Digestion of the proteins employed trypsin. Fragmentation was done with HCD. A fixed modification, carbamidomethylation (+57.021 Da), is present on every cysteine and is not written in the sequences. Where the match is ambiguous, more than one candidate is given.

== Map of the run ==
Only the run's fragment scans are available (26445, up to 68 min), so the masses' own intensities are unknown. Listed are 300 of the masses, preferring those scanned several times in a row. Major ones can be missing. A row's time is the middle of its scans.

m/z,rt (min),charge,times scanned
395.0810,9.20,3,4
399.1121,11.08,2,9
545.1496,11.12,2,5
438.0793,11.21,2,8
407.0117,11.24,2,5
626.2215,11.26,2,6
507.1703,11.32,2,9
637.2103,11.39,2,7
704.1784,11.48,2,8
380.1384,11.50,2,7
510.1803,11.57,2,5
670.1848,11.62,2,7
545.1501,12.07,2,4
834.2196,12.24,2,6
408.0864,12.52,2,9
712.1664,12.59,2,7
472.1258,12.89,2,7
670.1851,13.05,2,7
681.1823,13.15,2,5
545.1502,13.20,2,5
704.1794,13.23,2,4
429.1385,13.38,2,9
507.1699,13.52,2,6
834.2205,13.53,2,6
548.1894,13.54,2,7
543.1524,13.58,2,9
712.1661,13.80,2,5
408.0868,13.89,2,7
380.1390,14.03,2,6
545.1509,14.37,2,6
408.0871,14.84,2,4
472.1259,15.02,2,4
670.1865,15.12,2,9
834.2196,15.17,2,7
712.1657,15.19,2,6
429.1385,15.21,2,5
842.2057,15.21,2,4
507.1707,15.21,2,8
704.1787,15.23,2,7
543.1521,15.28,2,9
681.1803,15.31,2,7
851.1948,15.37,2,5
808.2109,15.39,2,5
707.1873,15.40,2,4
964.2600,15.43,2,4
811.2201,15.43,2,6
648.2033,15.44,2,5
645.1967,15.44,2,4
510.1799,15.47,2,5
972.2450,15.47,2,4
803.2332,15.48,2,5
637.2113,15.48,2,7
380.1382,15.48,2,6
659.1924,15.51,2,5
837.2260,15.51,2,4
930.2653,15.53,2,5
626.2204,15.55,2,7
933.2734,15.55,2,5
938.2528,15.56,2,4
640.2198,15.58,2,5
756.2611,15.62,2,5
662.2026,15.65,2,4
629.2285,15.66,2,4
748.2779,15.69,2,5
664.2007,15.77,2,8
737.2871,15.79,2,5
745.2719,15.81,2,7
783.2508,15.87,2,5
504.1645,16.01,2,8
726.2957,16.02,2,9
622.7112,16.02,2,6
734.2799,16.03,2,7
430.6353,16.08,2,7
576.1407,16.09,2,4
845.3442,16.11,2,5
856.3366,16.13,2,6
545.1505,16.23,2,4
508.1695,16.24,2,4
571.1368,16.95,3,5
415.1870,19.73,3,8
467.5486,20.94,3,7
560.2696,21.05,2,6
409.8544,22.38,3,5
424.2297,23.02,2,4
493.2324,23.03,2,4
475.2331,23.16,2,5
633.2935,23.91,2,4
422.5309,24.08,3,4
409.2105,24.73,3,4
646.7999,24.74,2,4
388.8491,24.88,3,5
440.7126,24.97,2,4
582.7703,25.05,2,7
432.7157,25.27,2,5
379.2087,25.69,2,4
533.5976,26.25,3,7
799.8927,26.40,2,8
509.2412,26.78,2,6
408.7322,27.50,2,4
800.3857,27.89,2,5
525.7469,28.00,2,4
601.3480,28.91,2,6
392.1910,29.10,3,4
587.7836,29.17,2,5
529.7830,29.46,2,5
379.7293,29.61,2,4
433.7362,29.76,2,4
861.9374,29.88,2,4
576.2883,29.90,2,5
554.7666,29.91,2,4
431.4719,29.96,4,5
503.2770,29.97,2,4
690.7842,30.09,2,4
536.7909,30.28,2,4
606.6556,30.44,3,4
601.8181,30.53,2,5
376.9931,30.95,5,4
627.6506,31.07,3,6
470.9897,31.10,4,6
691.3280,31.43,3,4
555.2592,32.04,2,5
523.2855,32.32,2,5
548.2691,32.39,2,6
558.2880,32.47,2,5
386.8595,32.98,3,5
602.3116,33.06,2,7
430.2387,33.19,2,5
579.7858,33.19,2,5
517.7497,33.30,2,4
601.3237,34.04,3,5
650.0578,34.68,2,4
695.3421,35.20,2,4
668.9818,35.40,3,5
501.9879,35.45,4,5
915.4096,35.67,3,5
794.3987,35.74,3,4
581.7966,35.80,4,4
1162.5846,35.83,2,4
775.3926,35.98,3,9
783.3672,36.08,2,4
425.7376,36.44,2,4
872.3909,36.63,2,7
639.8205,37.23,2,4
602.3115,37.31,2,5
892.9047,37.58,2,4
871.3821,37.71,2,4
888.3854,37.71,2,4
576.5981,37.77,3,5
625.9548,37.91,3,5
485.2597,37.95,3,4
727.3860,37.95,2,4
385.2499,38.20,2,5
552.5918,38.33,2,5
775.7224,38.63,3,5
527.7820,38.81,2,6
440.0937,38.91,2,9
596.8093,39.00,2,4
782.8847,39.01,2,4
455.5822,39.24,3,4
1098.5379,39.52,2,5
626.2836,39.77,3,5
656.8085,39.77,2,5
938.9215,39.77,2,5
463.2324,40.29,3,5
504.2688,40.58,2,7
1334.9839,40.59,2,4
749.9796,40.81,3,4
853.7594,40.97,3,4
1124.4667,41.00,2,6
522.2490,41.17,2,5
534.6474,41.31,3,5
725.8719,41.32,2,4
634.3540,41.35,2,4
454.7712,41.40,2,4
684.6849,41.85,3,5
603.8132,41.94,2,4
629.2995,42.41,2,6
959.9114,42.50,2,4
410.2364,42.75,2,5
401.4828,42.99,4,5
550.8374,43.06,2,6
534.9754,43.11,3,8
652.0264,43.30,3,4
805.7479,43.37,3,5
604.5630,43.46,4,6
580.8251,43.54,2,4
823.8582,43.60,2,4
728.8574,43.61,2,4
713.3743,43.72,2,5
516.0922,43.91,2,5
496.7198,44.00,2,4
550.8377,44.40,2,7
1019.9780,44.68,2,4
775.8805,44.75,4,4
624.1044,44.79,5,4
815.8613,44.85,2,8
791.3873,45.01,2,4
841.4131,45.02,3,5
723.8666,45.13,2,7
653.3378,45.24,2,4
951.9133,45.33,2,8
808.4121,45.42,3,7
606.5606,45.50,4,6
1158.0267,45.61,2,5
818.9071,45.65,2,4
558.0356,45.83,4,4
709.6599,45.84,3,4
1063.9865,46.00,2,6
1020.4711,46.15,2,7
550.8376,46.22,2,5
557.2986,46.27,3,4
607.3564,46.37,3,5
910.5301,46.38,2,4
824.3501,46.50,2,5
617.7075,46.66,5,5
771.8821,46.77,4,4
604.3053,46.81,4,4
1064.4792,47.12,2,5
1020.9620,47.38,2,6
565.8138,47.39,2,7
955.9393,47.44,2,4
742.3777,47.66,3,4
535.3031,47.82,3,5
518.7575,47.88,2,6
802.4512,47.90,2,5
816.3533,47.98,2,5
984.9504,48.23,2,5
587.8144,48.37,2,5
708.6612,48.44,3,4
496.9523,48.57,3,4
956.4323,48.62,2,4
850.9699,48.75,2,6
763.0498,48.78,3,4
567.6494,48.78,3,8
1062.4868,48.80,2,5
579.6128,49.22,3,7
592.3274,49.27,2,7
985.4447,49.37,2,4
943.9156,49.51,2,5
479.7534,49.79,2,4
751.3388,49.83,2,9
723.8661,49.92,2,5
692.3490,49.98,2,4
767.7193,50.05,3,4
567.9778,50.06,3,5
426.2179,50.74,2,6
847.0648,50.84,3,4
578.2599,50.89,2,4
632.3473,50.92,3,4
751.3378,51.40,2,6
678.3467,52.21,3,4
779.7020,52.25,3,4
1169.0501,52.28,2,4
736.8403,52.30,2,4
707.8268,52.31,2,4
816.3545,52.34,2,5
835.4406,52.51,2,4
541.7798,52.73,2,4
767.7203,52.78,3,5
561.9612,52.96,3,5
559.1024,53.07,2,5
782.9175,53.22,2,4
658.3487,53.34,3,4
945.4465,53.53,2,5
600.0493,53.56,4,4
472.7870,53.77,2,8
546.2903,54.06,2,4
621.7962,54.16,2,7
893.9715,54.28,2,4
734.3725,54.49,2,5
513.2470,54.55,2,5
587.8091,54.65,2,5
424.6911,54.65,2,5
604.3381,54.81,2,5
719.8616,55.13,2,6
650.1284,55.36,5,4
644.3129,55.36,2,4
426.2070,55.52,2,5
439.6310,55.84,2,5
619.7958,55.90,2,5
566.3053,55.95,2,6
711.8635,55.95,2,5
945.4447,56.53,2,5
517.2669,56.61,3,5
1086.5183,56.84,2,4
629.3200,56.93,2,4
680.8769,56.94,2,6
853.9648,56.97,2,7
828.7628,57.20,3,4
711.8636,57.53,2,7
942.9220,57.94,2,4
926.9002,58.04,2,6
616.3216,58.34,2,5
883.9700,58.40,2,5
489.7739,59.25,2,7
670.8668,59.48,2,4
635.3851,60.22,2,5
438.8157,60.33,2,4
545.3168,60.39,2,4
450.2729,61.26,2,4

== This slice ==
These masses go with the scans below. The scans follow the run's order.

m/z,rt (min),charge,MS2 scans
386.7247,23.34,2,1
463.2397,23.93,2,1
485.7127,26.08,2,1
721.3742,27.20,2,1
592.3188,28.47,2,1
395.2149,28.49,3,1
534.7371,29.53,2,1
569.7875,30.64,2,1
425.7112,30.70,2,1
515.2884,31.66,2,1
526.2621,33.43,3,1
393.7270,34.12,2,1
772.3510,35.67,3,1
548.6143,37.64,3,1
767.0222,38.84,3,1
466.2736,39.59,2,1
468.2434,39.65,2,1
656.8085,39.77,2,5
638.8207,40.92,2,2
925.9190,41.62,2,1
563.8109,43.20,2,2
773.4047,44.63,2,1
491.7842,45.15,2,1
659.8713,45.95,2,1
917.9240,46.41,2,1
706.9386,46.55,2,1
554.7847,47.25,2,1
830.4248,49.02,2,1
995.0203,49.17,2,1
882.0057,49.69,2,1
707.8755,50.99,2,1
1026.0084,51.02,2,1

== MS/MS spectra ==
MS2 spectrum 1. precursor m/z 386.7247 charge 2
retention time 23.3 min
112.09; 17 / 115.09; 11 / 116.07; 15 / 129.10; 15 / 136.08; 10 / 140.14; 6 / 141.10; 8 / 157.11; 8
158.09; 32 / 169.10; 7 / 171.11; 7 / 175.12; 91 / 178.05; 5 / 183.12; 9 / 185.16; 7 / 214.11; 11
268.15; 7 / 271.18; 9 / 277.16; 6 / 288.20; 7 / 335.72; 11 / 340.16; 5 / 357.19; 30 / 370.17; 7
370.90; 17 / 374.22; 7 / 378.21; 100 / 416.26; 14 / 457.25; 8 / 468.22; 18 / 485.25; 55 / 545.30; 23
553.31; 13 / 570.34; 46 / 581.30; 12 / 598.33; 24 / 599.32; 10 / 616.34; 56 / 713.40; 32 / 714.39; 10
Ion assignments: 175.12 y1 +R, 288.20 y2 +I, 545.30 y5 +AAD, 616.34 y6 +A, 485.25 b5, 598.33 b6 +I, 157.11 y1-H2O, 158.09 y1-NH3, 271.18 y2-NH3, 599.32 y6-NH3, 468.22 b5-NH3, 581.30 b6-NH3, 457.25 a5, 570.34 a6, 378.21 p-NH3 2+, 112.09 imm R-NH3
Assignment: RAAADIR [probable, 95%]

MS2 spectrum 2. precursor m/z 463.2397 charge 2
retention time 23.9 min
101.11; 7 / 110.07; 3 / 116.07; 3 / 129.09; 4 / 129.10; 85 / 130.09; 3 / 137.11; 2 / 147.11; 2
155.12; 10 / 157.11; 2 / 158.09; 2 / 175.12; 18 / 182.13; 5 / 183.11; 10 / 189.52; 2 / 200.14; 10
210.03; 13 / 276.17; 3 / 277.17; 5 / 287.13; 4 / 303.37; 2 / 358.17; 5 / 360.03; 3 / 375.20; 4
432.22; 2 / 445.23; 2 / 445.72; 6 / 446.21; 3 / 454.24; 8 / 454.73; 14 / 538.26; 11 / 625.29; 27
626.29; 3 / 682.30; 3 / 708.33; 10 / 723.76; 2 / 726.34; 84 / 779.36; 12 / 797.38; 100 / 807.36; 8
Ion assignments: 175.12 y1 +R, 375.20 y3 +AE, 538.26 y4 +Y, 625.29 y5 +S, 726.34 y6 +T, 797.38 y7 +A, 200.14 b2 +KA, 157.11 y1-H2O, 158.09 y1-NH3, 287.13 y2-NH3, 358.17 y3-NH3, 708.33 y6-H2O, 779.36 y7-H2O, 182.13 b2-H2O, 183.11 b2-NH3, 101.11 a1, 454.24 p-H2O 2+, 454.73 p-NH3 2+
Assignment: KATSYAER [confident, 99%]

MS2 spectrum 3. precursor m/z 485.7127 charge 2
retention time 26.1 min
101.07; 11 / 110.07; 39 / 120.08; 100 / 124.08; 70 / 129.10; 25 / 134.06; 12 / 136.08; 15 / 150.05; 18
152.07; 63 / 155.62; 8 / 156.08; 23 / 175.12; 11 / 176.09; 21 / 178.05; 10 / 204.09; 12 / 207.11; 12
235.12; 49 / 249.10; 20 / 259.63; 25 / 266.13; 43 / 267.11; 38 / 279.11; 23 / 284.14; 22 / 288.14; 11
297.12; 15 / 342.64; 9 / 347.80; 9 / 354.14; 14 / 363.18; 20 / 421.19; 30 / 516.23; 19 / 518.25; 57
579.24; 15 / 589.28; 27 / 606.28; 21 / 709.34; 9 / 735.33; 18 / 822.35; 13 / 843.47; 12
Ion assignments: no assignments
Assignment: no confident match

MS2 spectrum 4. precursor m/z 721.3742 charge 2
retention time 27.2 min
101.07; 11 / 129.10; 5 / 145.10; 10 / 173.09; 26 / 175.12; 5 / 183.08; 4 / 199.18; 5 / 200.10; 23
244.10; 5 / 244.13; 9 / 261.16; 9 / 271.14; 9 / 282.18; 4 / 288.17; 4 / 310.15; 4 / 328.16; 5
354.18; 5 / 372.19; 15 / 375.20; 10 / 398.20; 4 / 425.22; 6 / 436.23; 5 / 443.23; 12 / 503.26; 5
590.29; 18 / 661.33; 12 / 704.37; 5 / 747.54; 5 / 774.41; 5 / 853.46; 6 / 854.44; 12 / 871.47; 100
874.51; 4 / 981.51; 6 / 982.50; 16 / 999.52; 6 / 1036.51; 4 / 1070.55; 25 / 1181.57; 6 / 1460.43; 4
Ion assignments: 261.16 y2 +NK, 375.20 y3 +N, 503.26 y4 +Q, 590.29 y5 +S, 661.33 y6 +A, 774.41 y7 +L, 871.47 y8 +P, 436.23 y8 2+, 999.52 y9 +Q, 1070.55 y10 +A, 173.09 b2 +TA, 244.13 b3 +A, 372.19 b4 +Q, 443.23 b5 +A, 1181.57 b12, 129.10 y1-H2O, 853.46 y8-H2O, 854.44 y8-NH3, 981.51 y9-H2O, 982.50 y9-NH3, 354.18 b4-H2O, 425.22 b5-H2O, 145.10 a2, 200.10 int AQ, 271.14 int AAQ, 282.18 int PLA, 328.16 int QAQ, 101.07 imm Q
Assignment: TAAQAQPLASQNNK [confident, 99%]

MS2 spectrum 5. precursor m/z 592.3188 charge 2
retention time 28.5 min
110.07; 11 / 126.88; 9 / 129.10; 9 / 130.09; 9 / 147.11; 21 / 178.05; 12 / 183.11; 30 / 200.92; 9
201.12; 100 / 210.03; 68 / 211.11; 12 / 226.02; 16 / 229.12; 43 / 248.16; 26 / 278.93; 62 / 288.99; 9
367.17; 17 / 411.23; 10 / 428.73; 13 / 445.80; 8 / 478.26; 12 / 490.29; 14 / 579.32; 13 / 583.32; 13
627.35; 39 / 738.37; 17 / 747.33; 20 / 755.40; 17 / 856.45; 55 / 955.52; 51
Ion assignments: 147.11 y1 +K, 248.16 y2 +T, 490.29 y4 +LE, 627.35 y5 +H, 755.40 y6 +Q, 856.45 y7 +T, 428.73 y7 2+, 955.52 y8 +V, 478.26 y8 2+, 229.12 b2 +EV, 129.10 y1-H2O, 130.09 y1-NH3, 738.37 y6-NH3, 211.11 b2-H2O, 411.23 b4-H2O, 201.12 a2, 583.32 p-H2O 2+, 367.17 int TQH, 110.07 imm H
Assignment: EVVTQHLETK [confident, 99%]

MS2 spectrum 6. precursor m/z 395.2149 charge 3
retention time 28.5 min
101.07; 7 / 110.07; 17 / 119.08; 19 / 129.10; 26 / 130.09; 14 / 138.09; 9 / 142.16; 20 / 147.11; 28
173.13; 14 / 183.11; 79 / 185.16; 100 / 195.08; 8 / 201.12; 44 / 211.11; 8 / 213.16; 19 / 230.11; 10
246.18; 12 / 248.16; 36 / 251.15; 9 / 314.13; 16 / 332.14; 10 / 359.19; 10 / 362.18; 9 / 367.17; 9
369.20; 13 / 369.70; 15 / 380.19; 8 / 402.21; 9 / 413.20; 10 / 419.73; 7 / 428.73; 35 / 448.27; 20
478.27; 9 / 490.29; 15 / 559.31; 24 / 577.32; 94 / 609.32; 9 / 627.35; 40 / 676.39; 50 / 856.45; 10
The same neutral mass as scan 5, at another charge and at about the same time. Recurring here: scan 5's y1, y2, y4, y5, y7, y7 2+ and y8 2+.
Ion assignments: 147.11 y1 +K, 248.16 y2 +T, 490.29 y4 +LE, 627.35 y5 +H, 856.45 y7 +TQ, 428.73 y7 2+, 478.27 y8 2+ +V, 129.10 y1-H2O, 130.09 y1-NH3, 359.19 y3-H2O, 369.20 y6-H2O 2+, 369.70 y6-NH3 2+, 419.73 y7-H2O 2+, 211.11 b2-H2O, 201.12 a2, 362.18 int HLE-H2O, 367.17 int TQH, 380.19 int HLE, 101.07 imm Q, 110.07 imm H
Assignment: EVVTQHLETK [confident, 99%]

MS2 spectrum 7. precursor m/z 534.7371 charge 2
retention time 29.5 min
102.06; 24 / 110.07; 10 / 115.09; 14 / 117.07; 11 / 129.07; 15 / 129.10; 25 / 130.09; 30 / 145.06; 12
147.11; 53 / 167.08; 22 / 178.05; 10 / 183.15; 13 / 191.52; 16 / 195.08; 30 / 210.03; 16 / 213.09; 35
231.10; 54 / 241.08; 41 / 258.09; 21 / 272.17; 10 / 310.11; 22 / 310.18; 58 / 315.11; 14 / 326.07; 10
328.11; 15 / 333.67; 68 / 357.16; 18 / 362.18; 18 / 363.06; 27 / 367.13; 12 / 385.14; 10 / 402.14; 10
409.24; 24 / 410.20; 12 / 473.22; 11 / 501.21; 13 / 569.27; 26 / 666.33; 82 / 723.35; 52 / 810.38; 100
Ion assignments: 147.11 y1 +K, 310.18 y2 +Y, 409.24 y3 +V, 569.27 y4 +C, 666.33 y5 +P, 333.67 y5 2+, 723.35 y6 +G, 362.18 y6 2+, 810.38 y7 +S, 129.10 y1-H2O, 130.09 y1-NH3, 241.08 b2-H2O, 328.11 b3-H2O, 385.14 b4-H2O, 102.06 a1, 231.10 a2, 117.07 int SG-CO, 145.06 int SG, 258.09 int PC, 315.11 int GPC, 357.16 int PCV
Assignment: EESGPCVYK [confident, 99%]

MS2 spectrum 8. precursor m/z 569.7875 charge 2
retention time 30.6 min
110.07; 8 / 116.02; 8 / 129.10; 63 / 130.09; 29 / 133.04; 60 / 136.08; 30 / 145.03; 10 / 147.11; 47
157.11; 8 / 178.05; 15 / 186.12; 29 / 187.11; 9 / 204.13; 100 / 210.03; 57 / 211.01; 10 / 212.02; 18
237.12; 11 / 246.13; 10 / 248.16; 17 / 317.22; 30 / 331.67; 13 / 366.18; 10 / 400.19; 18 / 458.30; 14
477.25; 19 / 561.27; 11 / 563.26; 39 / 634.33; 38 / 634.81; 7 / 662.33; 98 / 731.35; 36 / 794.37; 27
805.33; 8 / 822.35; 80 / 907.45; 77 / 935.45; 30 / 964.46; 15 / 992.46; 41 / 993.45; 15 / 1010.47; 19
Ion assignments: 147.11 y1 +K, 204.13 y2 +G, 317.22 y3 +L, 477.25 y4 +C, 400.19 b3 +RNE, 563.26 b4 +Y, 662.33 b5 +V, 331.67 b5 2+, 822.35 b6 +C, 935.45 b7 +L, 992.46 b8 +G, 129.10 y1-H2O, 130.09 y1-NH3, 186.12 y2-H2O, 187.11 y2-NH3, 964.46 y8-H2O, 805.33 b6-NH3, 634.33 a5, 907.45 a7, 561.27 p-NH3 2+, 133.04 imm C(cam), 136.08 imm Y
Assignment: RNEYVCLGK [confident, 99%]

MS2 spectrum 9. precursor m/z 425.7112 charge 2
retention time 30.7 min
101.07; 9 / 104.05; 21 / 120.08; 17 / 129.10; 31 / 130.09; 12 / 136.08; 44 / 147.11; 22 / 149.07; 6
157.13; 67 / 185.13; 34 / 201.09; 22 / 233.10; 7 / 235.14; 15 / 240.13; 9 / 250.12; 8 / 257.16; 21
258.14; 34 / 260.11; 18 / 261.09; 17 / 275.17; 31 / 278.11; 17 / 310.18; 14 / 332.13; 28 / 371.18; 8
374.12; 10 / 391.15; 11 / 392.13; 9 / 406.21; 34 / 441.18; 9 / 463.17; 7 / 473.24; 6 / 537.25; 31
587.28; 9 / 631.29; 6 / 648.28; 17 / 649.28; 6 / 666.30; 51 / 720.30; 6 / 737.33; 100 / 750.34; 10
Ion assignments: 147.11 y1 +K, 275.17 y2 +Q, 406.21 y3 +M, 537.25 y4 +M, 666.30 y5 +E, 737.33 y6 +A, 185.13 b2 +IA, 129.10 y1-H2O, 130.09 y1-NH3, 257.16 y2-H2O, 258.14 y2-NH3, 648.28 y5-H2O, 720.30 y6-NH3, 157.13 a2, 201.09 int AE, 233.10 int EM-CO, 260.11 int MQ, 261.09 int EM, 332.13 int AEM, 374.12 int EMM-H2O, 391.15 int MMQ, 392.13 int EMM, 463.17 int AEMM, 101.07 imm Q, 104.05 imm M
Assignment: IAEMMQK [confident, 99%]

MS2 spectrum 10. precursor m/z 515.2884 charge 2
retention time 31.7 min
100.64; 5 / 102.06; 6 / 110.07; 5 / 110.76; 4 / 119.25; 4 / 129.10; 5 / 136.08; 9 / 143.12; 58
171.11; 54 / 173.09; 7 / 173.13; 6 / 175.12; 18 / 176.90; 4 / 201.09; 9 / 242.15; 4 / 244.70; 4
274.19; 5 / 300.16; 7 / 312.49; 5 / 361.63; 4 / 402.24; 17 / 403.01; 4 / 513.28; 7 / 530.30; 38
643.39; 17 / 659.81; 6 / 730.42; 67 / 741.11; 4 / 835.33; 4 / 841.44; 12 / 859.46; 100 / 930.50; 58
Ion assignments: 175.12 y1 +R, 274.19 y2 +V, 402.24 y3 +Q, 530.30 y4 +Q, 643.39 y5 +L, 730.42 y6 +S, 859.46 y7 +E, 930.50 y8 +A, 171.11 b2 +VA, 300.16 b3 +E, 143.12 a2, 173.09 int AE-CO, 201.09 int AE, 242.15 int LQ, 102.06 imm E
Assignment: VAESLQQVR [confident, 99%]

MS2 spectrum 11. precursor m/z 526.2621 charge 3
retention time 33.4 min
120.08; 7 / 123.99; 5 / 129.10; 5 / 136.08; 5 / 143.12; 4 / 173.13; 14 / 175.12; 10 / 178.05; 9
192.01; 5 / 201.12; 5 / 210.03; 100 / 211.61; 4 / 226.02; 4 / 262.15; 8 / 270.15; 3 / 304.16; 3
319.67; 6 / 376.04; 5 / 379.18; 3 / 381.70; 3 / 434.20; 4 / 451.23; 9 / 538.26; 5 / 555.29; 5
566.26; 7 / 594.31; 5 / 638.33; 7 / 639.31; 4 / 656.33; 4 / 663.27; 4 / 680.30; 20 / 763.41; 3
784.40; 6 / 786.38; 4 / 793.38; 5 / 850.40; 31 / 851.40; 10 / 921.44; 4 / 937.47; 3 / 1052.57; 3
Ion assignments: 175.12 y1 +R, 304.16 y2 +E, 451.23 y3 +F, 566.26 y4 +D, 680.30 y5 +N, 793.38 y6 +L, 850.40 y7 +G, 921.44 y8 +A, 555.29 b5, 656.33 b6 +T, 784.40 b8 +AG, 434.20 y3-NH3, 663.27 y5-NH3, 538.26 b5-NH3, 638.33 b6-H2O, 639.31 b6-NH3, 319.67 b6-H2O 2+, 120.08 imm F
Assignment: KNPTNTAGLNDFER [confident, 99%]

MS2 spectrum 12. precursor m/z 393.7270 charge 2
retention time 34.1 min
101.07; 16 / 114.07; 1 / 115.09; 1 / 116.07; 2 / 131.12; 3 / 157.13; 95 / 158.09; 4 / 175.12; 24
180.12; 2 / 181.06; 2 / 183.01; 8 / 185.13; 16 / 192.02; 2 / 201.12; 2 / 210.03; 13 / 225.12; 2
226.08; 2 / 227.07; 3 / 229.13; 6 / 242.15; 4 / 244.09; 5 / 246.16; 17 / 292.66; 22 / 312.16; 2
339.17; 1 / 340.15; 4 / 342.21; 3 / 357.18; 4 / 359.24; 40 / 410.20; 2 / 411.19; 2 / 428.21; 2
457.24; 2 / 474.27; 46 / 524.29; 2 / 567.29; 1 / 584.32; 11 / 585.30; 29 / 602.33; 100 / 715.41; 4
Ion assignments: 175.12 y1 +R, 246.16 y2 +A, 359.24 y3 +L, 474.27 y4 +D, 602.33 y5 +Q, 715.41 y6 +L, 185.13 b2 +AL, 428.21 b4 +QD, 158.09 y1-NH3, 229.13 y2-NH3, 342.21 y3-NH3, 457.24 y4-NH3, 584.32 y5-H2O, 585.30 y5-NH3, 292.66 y5-H2O 2+, 410.20 b4-H2O, 411.19 b4-NH3, 157.13 a2, 242.15 int LQ, 244.09 int QD, 357.18 int LQD, 101.07 imm Q
Assignment: ALQDLAR [probable, 85%]; alternatively ALQDIAR [unlikely, 15%]
Mass alone cannot separate the I and L versions.

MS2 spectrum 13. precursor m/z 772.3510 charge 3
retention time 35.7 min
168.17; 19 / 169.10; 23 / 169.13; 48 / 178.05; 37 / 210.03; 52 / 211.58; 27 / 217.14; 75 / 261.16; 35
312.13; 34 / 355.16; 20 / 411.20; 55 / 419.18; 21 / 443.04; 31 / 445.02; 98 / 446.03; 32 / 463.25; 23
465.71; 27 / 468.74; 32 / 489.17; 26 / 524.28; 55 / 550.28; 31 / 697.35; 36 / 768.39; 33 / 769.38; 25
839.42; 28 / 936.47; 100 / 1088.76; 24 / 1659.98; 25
Ion assignments: 261.16 y2 +NK, 463.25 y4 +TT, 550.28 y5 +S, 697.35 y6 +F, 768.39 y7 +A, 839.42 y8 +A, 936.47 y9 +P, 468.74 y9 2+
Assignment: IM(ox)METGHRYN(deam)EPAAFSTTNK [probable, 85%]; alternatively anything else [unlikely, 15%]

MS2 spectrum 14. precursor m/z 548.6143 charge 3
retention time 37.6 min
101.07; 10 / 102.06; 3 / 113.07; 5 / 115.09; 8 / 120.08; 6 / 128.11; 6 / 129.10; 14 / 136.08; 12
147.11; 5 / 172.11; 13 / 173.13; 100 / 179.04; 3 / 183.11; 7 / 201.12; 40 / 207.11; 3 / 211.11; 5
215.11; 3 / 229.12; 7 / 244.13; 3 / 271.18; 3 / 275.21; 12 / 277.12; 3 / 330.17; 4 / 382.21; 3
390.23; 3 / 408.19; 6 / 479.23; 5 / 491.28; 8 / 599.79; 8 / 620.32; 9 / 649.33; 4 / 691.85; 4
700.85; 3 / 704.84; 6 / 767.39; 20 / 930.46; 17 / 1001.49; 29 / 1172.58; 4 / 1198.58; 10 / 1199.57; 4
Ion assignments: 147.11 y1 +K, 275.21 y2 +K, 390.23 y3 +D, 491.28 y4 +T, 620.32 y5 +E, 767.39 y6 +F, 930.46 y7 +Y, 1001.49 y8 +A, 201.12 b2 +TV, 330.17 b3 +E, 129.10 y1-H2O, 183.11 b2-H2O, 173.13 a2, 211.11 int VE-H2O, 229.12 int VE, 244.13 int DK, 277.12 int FE, 102.06 imm E, 120.08 imm F, 136.08 imm Y
Assignment: TVEVGRAYFETDKK isolated at M+1 [probable, 90%]

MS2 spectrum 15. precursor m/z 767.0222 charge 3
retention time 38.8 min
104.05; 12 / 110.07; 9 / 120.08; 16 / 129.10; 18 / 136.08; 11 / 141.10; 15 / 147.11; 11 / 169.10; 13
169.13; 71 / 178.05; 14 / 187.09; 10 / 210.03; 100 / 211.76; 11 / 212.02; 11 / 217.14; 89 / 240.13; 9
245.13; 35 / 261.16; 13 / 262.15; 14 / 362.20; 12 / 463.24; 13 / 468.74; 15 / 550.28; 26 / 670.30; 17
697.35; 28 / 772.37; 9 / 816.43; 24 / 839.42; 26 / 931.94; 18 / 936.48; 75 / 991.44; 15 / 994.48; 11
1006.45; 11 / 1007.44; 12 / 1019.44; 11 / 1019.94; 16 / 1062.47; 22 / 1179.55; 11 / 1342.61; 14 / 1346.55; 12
Compared with scan 13, this peptide measures about 15.99 Da lighter. The peaks in common include scan 13's y2, y4, y5, y6, y8, y9 and y9 2+.
Ion assignments: 147.11 y1 +K, 261.16 y2 +N, 362.20 y3 +T, 463.24 y4 +T, 550.28 y5 +S, 697.35 y6 +F, 839.42 y8 +AA, 936.48 y9 +P, 468.74 y9 2+, 245.13 b2 +IM, 1019.94 b18 2+, 129.10 y1-H2O, 1019.44 y18-NH3 2+, 1346.55 b11-NH3, 217.14 a2, 141.10 int PA-CO, 169.10 int PA, 240.13 int PAA, 104.05 imm M, 110.07 imm H, 120.08 imm F, 136.08 imm Y
Assignment: IMMETGHRYN(deam)EPAAFSTTNK [likely, 80%]; alternatively IMMETGHRYNEPAAFSTTNK isolated at M+1 [unlikely, 5%]
The extra dalton could be deamidation or an isotope peak.

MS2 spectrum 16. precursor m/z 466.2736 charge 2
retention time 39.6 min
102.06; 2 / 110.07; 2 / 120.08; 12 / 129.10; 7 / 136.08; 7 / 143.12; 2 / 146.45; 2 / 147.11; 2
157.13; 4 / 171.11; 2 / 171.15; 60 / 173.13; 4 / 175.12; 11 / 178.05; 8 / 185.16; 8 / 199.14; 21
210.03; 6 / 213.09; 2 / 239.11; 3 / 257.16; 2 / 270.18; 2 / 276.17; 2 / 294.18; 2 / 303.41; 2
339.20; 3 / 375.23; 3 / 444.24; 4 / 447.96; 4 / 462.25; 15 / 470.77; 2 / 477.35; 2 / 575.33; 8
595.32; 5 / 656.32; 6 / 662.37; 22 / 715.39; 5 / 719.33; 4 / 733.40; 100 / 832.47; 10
Ion assignments: 175.12 y1 +R, 462.25 y4 +GMV, 575.33 y5 +L, 662.37 y6 +S, 733.40 y7 +A, 832.47 y8 +V, 199.14 b2 +VV, 270.18 b3 +A, 257.16 y2-NH3, 715.39 y7-H2O, 339.20 b4-H2O, 171.15 a2, 143.12 int VA-CO, 171.11 int VA
Assignment: VVASLGMVR [confident, 99%]
Probably co-isolated: RVMGPDFGYVTR/3 at m/z 466.57, with 276.17 y2, 375.23 y3, 444.24 b4, 595.32 y5, 656.32 b6

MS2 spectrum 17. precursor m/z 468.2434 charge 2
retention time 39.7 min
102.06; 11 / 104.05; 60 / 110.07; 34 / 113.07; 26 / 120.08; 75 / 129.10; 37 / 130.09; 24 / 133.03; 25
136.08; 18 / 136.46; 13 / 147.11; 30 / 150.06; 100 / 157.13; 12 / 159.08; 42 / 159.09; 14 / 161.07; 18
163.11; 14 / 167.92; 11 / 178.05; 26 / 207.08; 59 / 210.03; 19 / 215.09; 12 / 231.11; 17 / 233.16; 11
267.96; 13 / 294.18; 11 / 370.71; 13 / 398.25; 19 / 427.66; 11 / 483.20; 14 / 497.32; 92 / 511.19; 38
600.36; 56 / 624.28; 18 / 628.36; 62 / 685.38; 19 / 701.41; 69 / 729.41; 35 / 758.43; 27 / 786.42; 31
Ion assignments: 150.06 y1 +M, 207.08 y2 +G, 398.25 b4, 497.32 b5 +V, 628.36 b6 +M, 729.41 b7 +T, 786.42 b8 +G, 600.36 a6, 701.41 a7, 104.05 imm M
Assignment: RIGAVMTGM [confident, 99%]

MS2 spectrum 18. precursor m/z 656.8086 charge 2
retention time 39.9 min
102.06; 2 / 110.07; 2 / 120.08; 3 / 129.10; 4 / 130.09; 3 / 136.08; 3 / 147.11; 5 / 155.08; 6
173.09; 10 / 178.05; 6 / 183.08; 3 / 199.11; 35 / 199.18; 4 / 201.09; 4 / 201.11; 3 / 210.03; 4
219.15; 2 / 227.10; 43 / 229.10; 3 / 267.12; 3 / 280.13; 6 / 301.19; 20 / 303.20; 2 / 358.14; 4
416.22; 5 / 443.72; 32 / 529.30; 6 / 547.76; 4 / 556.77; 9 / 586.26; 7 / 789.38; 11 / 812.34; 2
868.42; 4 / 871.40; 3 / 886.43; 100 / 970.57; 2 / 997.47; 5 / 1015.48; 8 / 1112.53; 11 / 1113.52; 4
Ion assignments: 147.11 y1 +K, 301.19 y3 +GP, 416.22 y4 +D, 529.30 y5 +L, 789.38 y7 +ME, 886.43 y8 +P, 443.72 y8 2+, 1015.48 y9 +E, 1112.53 y10 +P, 556.77 y10 2+, 201.09 b2 +EA, 129.10 y1-H2O, 130.09 y1-NH3, 868.42 y8-H2O, 997.47 y9-H2O, 547.76 y10-H2O 2+, 183.08 b2-H2O, 280.13 b3-H2O, 102.06 a1, 173.09 a2, 155.08 int GP, 199.11 int PE-CO, 201.11 int PM-CO, 227.10 int PE, 229.10 int PM, 358.14 int EPM, 586.26 int PMELD
Assignment: EAPEPMELDGPK [confident, 99%]

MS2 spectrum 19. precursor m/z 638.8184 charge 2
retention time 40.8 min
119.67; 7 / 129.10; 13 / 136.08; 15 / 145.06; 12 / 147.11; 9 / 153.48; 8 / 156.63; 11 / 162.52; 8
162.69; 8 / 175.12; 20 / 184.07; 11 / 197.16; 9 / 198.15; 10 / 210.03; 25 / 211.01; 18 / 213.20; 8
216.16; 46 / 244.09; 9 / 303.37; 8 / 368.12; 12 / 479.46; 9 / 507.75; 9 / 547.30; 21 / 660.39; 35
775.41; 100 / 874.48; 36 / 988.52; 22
Ion assignments: 175.12 y1 +R, 547.30 y4 +CVI, 660.39 y5 +L, 775.41 y6 +D, 874.48 y7 +V, 988.52 y8 +N, 145.06 b2 +GS, 184.07 b3-H2O
Assignment: GSGSNVDLCVIR [confident, 99%]

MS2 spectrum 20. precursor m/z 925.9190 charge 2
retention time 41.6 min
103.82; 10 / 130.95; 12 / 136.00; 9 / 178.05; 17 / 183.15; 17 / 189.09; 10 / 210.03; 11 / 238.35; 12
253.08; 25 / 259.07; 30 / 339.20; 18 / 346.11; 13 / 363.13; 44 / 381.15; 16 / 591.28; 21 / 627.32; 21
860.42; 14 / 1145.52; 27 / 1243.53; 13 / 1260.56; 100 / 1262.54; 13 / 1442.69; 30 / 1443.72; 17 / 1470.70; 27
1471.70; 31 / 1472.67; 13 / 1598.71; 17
Ion assignments: 253.08 y2 +M(ox)S, 381.15 y3 +Q, 591.28 y5 +PI, 627.32 b5, 1145.52 b9, 1260.56 b10 +D, 1470.70 b12 +PI, 189.09 y2-CH4SO, 363.13 y3-H2O, 1243.53 b10-NH3, 1442.69 a12, 339.20 int PIQ, 1471.70 b12 isotope
Assignment: RNLQDNFQEDPIQM(ox)S [probable, 90%]

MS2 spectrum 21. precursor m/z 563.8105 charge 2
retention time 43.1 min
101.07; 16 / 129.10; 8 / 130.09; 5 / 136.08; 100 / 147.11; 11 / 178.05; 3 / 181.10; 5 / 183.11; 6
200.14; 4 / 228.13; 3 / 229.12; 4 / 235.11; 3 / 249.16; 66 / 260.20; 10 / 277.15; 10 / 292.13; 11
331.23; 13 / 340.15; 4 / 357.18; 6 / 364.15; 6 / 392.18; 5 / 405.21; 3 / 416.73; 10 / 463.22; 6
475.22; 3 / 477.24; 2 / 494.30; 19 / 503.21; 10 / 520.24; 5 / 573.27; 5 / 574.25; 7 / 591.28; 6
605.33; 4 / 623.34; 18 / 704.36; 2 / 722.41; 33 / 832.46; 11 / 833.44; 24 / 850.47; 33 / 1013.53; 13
Ion assignments: 147.11 y1 +K, 260.20 y2 +L, 331.23 y3 +A, 494.30 y4 +Y, 623.34 y5 +E, 722.41 y6 +V, 850.47 y7 +Q, 1013.53 y8 +Y, 277.15 b2 +LY, 405.21 b3 +Q, 129.10 y1-H2O, 130.09 y1-NH3, 605.33 y5-H2O, 832.46 y7-H2O, 833.44 y7-NH3, 416.73 y7-H2O 2+, 249.16 a2, 200.14 int QV-CO, 228.13 int QV, 229.12 int VE, 235.11 int YA, 292.13 int YQ, 357.18 int QVE, 364.15 int EYA, 392.18 int VEY, 463.22 int VEYA, 477.24 int EYAL, 520.24 int YQVE, 101.07 imm Q, 136.08 imm Y
Assignment: LYQVEYALK [confident, 99%]

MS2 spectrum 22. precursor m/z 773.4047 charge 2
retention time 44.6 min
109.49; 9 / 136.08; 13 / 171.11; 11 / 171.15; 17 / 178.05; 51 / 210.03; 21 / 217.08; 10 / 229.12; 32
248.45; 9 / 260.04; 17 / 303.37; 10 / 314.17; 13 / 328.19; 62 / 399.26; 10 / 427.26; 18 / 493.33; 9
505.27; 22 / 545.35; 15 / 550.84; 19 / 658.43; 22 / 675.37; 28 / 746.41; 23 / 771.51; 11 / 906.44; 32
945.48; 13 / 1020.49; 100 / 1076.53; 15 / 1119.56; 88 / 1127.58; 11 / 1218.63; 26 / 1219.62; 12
Ion assignments: 505.27 y5, 675.37 y7 +GI, 746.41 y8 +A, 906.44 y9 +C, 1020.49 y10 +N, 1119.56 y11 +V, 1218.63 y12 +V, 229.12 b2 +LD, 328.19 b3 +V, 427.26 b4 +V, 171.11 int GI, 314.17 int DVV
Assignment: LDVVVNCAGIATASR [confident, 99%]

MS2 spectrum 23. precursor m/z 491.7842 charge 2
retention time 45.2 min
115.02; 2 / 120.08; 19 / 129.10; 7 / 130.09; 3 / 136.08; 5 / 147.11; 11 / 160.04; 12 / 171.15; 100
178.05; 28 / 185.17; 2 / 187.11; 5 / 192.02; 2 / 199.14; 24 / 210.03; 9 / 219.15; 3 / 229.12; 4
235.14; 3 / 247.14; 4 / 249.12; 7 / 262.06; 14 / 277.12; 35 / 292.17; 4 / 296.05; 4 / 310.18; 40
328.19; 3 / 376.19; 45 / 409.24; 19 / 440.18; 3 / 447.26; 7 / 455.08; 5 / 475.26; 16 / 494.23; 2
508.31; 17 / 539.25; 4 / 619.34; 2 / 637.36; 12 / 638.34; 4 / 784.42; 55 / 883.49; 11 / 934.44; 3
Ion assignments: 147.11 y1 +K, 310.18 y2 +Y, 409.24 y3 +V, 508.31 y4 +V, 637.36 y5 +E, 784.42 y6 +F, 883.49 y7 +V, 199.14 b2 +VV, 475.26 b4 +FE, 129.10 y1-H2O, 130.09 y1-NH3, 292.17 y2-H2O, 619.34 y5-H2O, 171.15 a2, 447.26 a4, 219.15 int VF-CO, 229.12 int EV, 247.14 int VF, 249.12 int FE-CO, 277.12 int FE, 328.19 int EVV, 376.19 int VFE, 120.08 imm F, 136.08 imm Y
Assignment: VVFEVVYK [confident, 99%]

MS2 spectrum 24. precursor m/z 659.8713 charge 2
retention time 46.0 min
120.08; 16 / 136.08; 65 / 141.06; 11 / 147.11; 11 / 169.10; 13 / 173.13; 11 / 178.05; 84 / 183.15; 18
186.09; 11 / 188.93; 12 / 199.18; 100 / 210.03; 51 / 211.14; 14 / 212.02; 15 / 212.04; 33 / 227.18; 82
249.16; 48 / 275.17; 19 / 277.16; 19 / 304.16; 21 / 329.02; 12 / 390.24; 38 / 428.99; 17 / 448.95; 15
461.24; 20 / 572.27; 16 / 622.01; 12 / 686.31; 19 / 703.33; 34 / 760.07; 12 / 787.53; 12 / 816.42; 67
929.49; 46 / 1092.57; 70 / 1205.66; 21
Ion assignments: 147.11 y1 +K, 275.17 y2 +Q, 461.24 y4 +GE, 703.33 y6 +NQ, 816.42 y7 +L, 929.49 y8 +L, 1092.57 y9 +Y, 1205.66 y10 +L, 227.18 b2 +IL, 390.24 b3 +Y, 572.27 y5-NH3, 686.31 y6-NH3, 199.18 a2, 186.09 int QG, 249.16 int LY-CO, 277.16 int LY, 136.08 imm Y
Assignment: ILYLLNQGEQK [confident, 99%]

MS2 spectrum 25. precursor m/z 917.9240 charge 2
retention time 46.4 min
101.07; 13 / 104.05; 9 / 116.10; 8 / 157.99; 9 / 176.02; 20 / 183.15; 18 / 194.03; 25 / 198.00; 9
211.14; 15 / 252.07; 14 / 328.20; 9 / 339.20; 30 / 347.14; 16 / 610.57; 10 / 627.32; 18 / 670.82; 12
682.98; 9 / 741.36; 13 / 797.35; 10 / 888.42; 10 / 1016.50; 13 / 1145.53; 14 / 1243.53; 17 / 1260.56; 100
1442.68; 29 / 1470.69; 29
Relative to scan 20, this peptide measures about 15.99 Da lighter. The peaks in common include that scan's b5, b9, b10 and b12.
Ion assignments: 627.32 b5, 741.36 b6 +N, 888.42 b7 +F, 1016.50 b8 +Q, 1145.53 b9 +E, 1260.56 b10 +D, 1470.69 b12 +PI, 347.14 y3-H2O, 1243.53 b10-NH3, 183.15 int PI-CO, 211.14 int PI, 101.07 imm Q, 104.05 imm M
Assignment: RNLQDNFQEDPIQMS [confident, 99%]

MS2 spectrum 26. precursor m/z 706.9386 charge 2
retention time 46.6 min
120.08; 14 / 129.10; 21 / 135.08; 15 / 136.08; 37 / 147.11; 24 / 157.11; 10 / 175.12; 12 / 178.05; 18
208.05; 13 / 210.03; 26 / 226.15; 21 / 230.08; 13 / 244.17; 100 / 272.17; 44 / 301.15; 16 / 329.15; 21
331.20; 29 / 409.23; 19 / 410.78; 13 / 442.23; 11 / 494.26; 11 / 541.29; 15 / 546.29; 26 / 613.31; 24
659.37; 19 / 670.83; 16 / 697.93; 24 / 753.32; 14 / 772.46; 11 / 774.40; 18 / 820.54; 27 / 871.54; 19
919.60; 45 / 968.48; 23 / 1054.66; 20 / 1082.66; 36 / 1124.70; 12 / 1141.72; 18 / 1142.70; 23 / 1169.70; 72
Ion assignments: 147.11 y1 +K, 244.17 y2 +P, 331.20 y3 +S, 494.26 y4 +Y, 820.54 b7, 410.78 b7 2+, 919.60 b8 +V, 1082.66 b9 +Y, 1169.70 b10 +S, 129.10 y1-H2O, 226.15 y2-H2O, 409.23 y7-NH3 2+, 1141.72 y10-H2O, 1142.70 y10-NH3, 697.93 p-H2O 2+, 136.08 imm Y
Assignment: RPLVLQLVYSPK [probable, 90%]

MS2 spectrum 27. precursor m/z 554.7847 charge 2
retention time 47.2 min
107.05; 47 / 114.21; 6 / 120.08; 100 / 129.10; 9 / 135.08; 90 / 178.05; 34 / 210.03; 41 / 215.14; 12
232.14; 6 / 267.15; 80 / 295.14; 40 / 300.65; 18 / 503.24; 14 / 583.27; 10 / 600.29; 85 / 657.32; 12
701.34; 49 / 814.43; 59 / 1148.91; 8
Ion assignments: 503.24 y4, 600.29 y5 +P, 300.65 y5 2+, 701.34 y6 +T, 814.43 y7 +L, 295.14 b2 +FF, 583.27 y5-NH3, 267.15 a2, 215.14 int LT, 120.08 imm F
Assignment: FFLTPPCAR [confident, 99%]

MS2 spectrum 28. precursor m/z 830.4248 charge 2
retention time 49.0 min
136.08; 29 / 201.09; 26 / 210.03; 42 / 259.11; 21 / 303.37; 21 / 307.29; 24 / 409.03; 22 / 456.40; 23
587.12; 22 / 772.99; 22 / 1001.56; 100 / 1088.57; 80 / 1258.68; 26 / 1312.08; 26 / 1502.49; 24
Ion assignments: 1001.56 y9, 1088.57 y10 +S, 1258.68 y12 +GL, 201.09 b2 +AE, 259.11 int NSG
Assignment: AENSGLSPIDTLSEVK [probable, 90%]

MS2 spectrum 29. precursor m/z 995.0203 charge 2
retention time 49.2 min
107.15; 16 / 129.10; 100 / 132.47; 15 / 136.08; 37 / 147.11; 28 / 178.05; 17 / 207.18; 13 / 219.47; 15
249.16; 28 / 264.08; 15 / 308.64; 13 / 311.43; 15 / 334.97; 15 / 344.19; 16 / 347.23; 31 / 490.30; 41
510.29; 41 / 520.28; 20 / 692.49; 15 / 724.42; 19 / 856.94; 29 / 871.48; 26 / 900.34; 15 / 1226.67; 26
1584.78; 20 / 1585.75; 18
Ion assignments: 147.11 y1 +K, 347.23 y3 +SI, 510.29 y4 +Y, 724.42 y6 +TI, 871.48 y7 +F, 1226.67 y10 +NQI, 1584.78 y13 +DNE, 856.94 y14 2+ +K, 520.28 b4, 129.10 y1-H2O, 249.16 a2, 136.08 imm Y
Assignment: YLKDNENQIFTIYSIK [confident, 99%]

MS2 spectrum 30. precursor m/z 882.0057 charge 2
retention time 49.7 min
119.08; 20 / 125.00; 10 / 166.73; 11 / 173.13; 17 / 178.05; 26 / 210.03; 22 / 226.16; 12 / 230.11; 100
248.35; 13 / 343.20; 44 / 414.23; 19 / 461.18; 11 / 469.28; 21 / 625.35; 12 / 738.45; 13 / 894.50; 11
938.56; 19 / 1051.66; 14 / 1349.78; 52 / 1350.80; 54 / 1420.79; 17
Ion assignments: 469.28 y5, 738.45 y8 +LGV, 938.56 y10 +TV, 1051.66 y11 +I, 1349.78 y14 +PNS, 230.11 b2 +TQ, 343.20 b3 +I, 414.23 b4 +A, 226.16 y2-H2O
Assignment: TQIAPNSITVLGVGPAPK [probable, 90%]

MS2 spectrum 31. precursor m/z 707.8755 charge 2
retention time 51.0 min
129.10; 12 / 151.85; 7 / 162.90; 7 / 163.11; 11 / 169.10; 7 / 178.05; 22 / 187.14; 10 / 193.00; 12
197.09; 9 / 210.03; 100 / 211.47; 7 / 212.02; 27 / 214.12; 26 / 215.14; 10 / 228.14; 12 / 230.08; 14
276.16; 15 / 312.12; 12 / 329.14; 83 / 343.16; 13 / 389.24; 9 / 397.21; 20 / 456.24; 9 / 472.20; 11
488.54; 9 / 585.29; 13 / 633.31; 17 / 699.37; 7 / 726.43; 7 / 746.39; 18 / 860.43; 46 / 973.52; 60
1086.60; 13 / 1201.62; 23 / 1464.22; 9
Ion assignments: 276.16 y2 +EK, 389.24 y3 +I, 633.31 y5 +DE, 746.39 y6 +I, 860.43 y7 +N, 973.52 y8 +L, 1086.60 y9 +I, 1201.62 y10 +D, 214.12 b2 +VN, 329.14 b3 +D, 129.10 y1-H2O, 197.09 b2-NH3, 312.12 b3-NH3, 699.37 p-NH3 2+, 228.14 int LN, 230.08 int ND, 343.16 int NDI, 456.24 int NDIL, 472.20 int NIDE
Assignment: VNDILNIDEIEK [confident, 99%]

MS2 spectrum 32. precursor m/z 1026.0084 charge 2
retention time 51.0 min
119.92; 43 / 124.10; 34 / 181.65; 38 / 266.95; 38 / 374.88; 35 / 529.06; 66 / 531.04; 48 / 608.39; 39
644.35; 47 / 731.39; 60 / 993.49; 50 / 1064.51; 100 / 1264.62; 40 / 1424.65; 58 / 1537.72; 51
Ion assignments: 644.35 y6, 731.39 y7 +S, 993.49 y9 +FD, 1064.51 y10 +A, 1264.62 y12 +TV, 1424.65 y13 +C, 1537.72 y14 +L
Assignment: GQTQVLCTVAFDSPESALK [probable, 90%]

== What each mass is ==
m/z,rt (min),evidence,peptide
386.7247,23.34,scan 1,RAAADIR
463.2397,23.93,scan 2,KATSYAER
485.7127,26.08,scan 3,unknown
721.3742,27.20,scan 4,TAAQAQPLASQNNK
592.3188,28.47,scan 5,EVVTQHLETK
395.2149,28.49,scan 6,EVVTQHLETK
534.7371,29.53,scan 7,EESGPCVYK
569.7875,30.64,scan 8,RNEYVCLGK
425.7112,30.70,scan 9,IAEMMQK
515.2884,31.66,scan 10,VAESLQQVR
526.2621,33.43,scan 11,KNPTNTAGLNDFER
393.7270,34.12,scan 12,ALQDLAR
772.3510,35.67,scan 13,IM(ox)METGHRYN(deam)EPAAFSTTNK
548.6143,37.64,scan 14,TVEVGRAYFETDKK isolated at M+1
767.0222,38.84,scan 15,IMMETGHRYN(deam)EPAAFSTTNK (uncertain)
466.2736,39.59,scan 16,VVASLGMVR
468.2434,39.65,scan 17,RIGAVMTGM
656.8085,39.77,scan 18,EAPEPMELDGPK
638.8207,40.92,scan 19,GSGSNVDLCVIR
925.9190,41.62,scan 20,RNLQDNFQEDPIQM(ox)S
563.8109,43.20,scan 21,LYQVEYALK
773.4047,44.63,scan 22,LDVVVNCAGIATASR
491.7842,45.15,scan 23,VVFEVVYK
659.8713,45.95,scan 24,ILYLLNQGEQK
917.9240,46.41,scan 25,RNLQDNFQEDPIQMS
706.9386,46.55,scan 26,RPLVLQLVYSPK
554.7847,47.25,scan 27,FFLTPPCAR
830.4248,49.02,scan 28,AENSGLSPIDTLSEVK
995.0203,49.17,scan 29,YLKDNENQIFTIYSIK
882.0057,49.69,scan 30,TQIAPNSITVLGVGPAPK
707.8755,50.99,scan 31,VNDILNIDEIEK
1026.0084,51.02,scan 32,GQTQVLCTVAFDSPESALK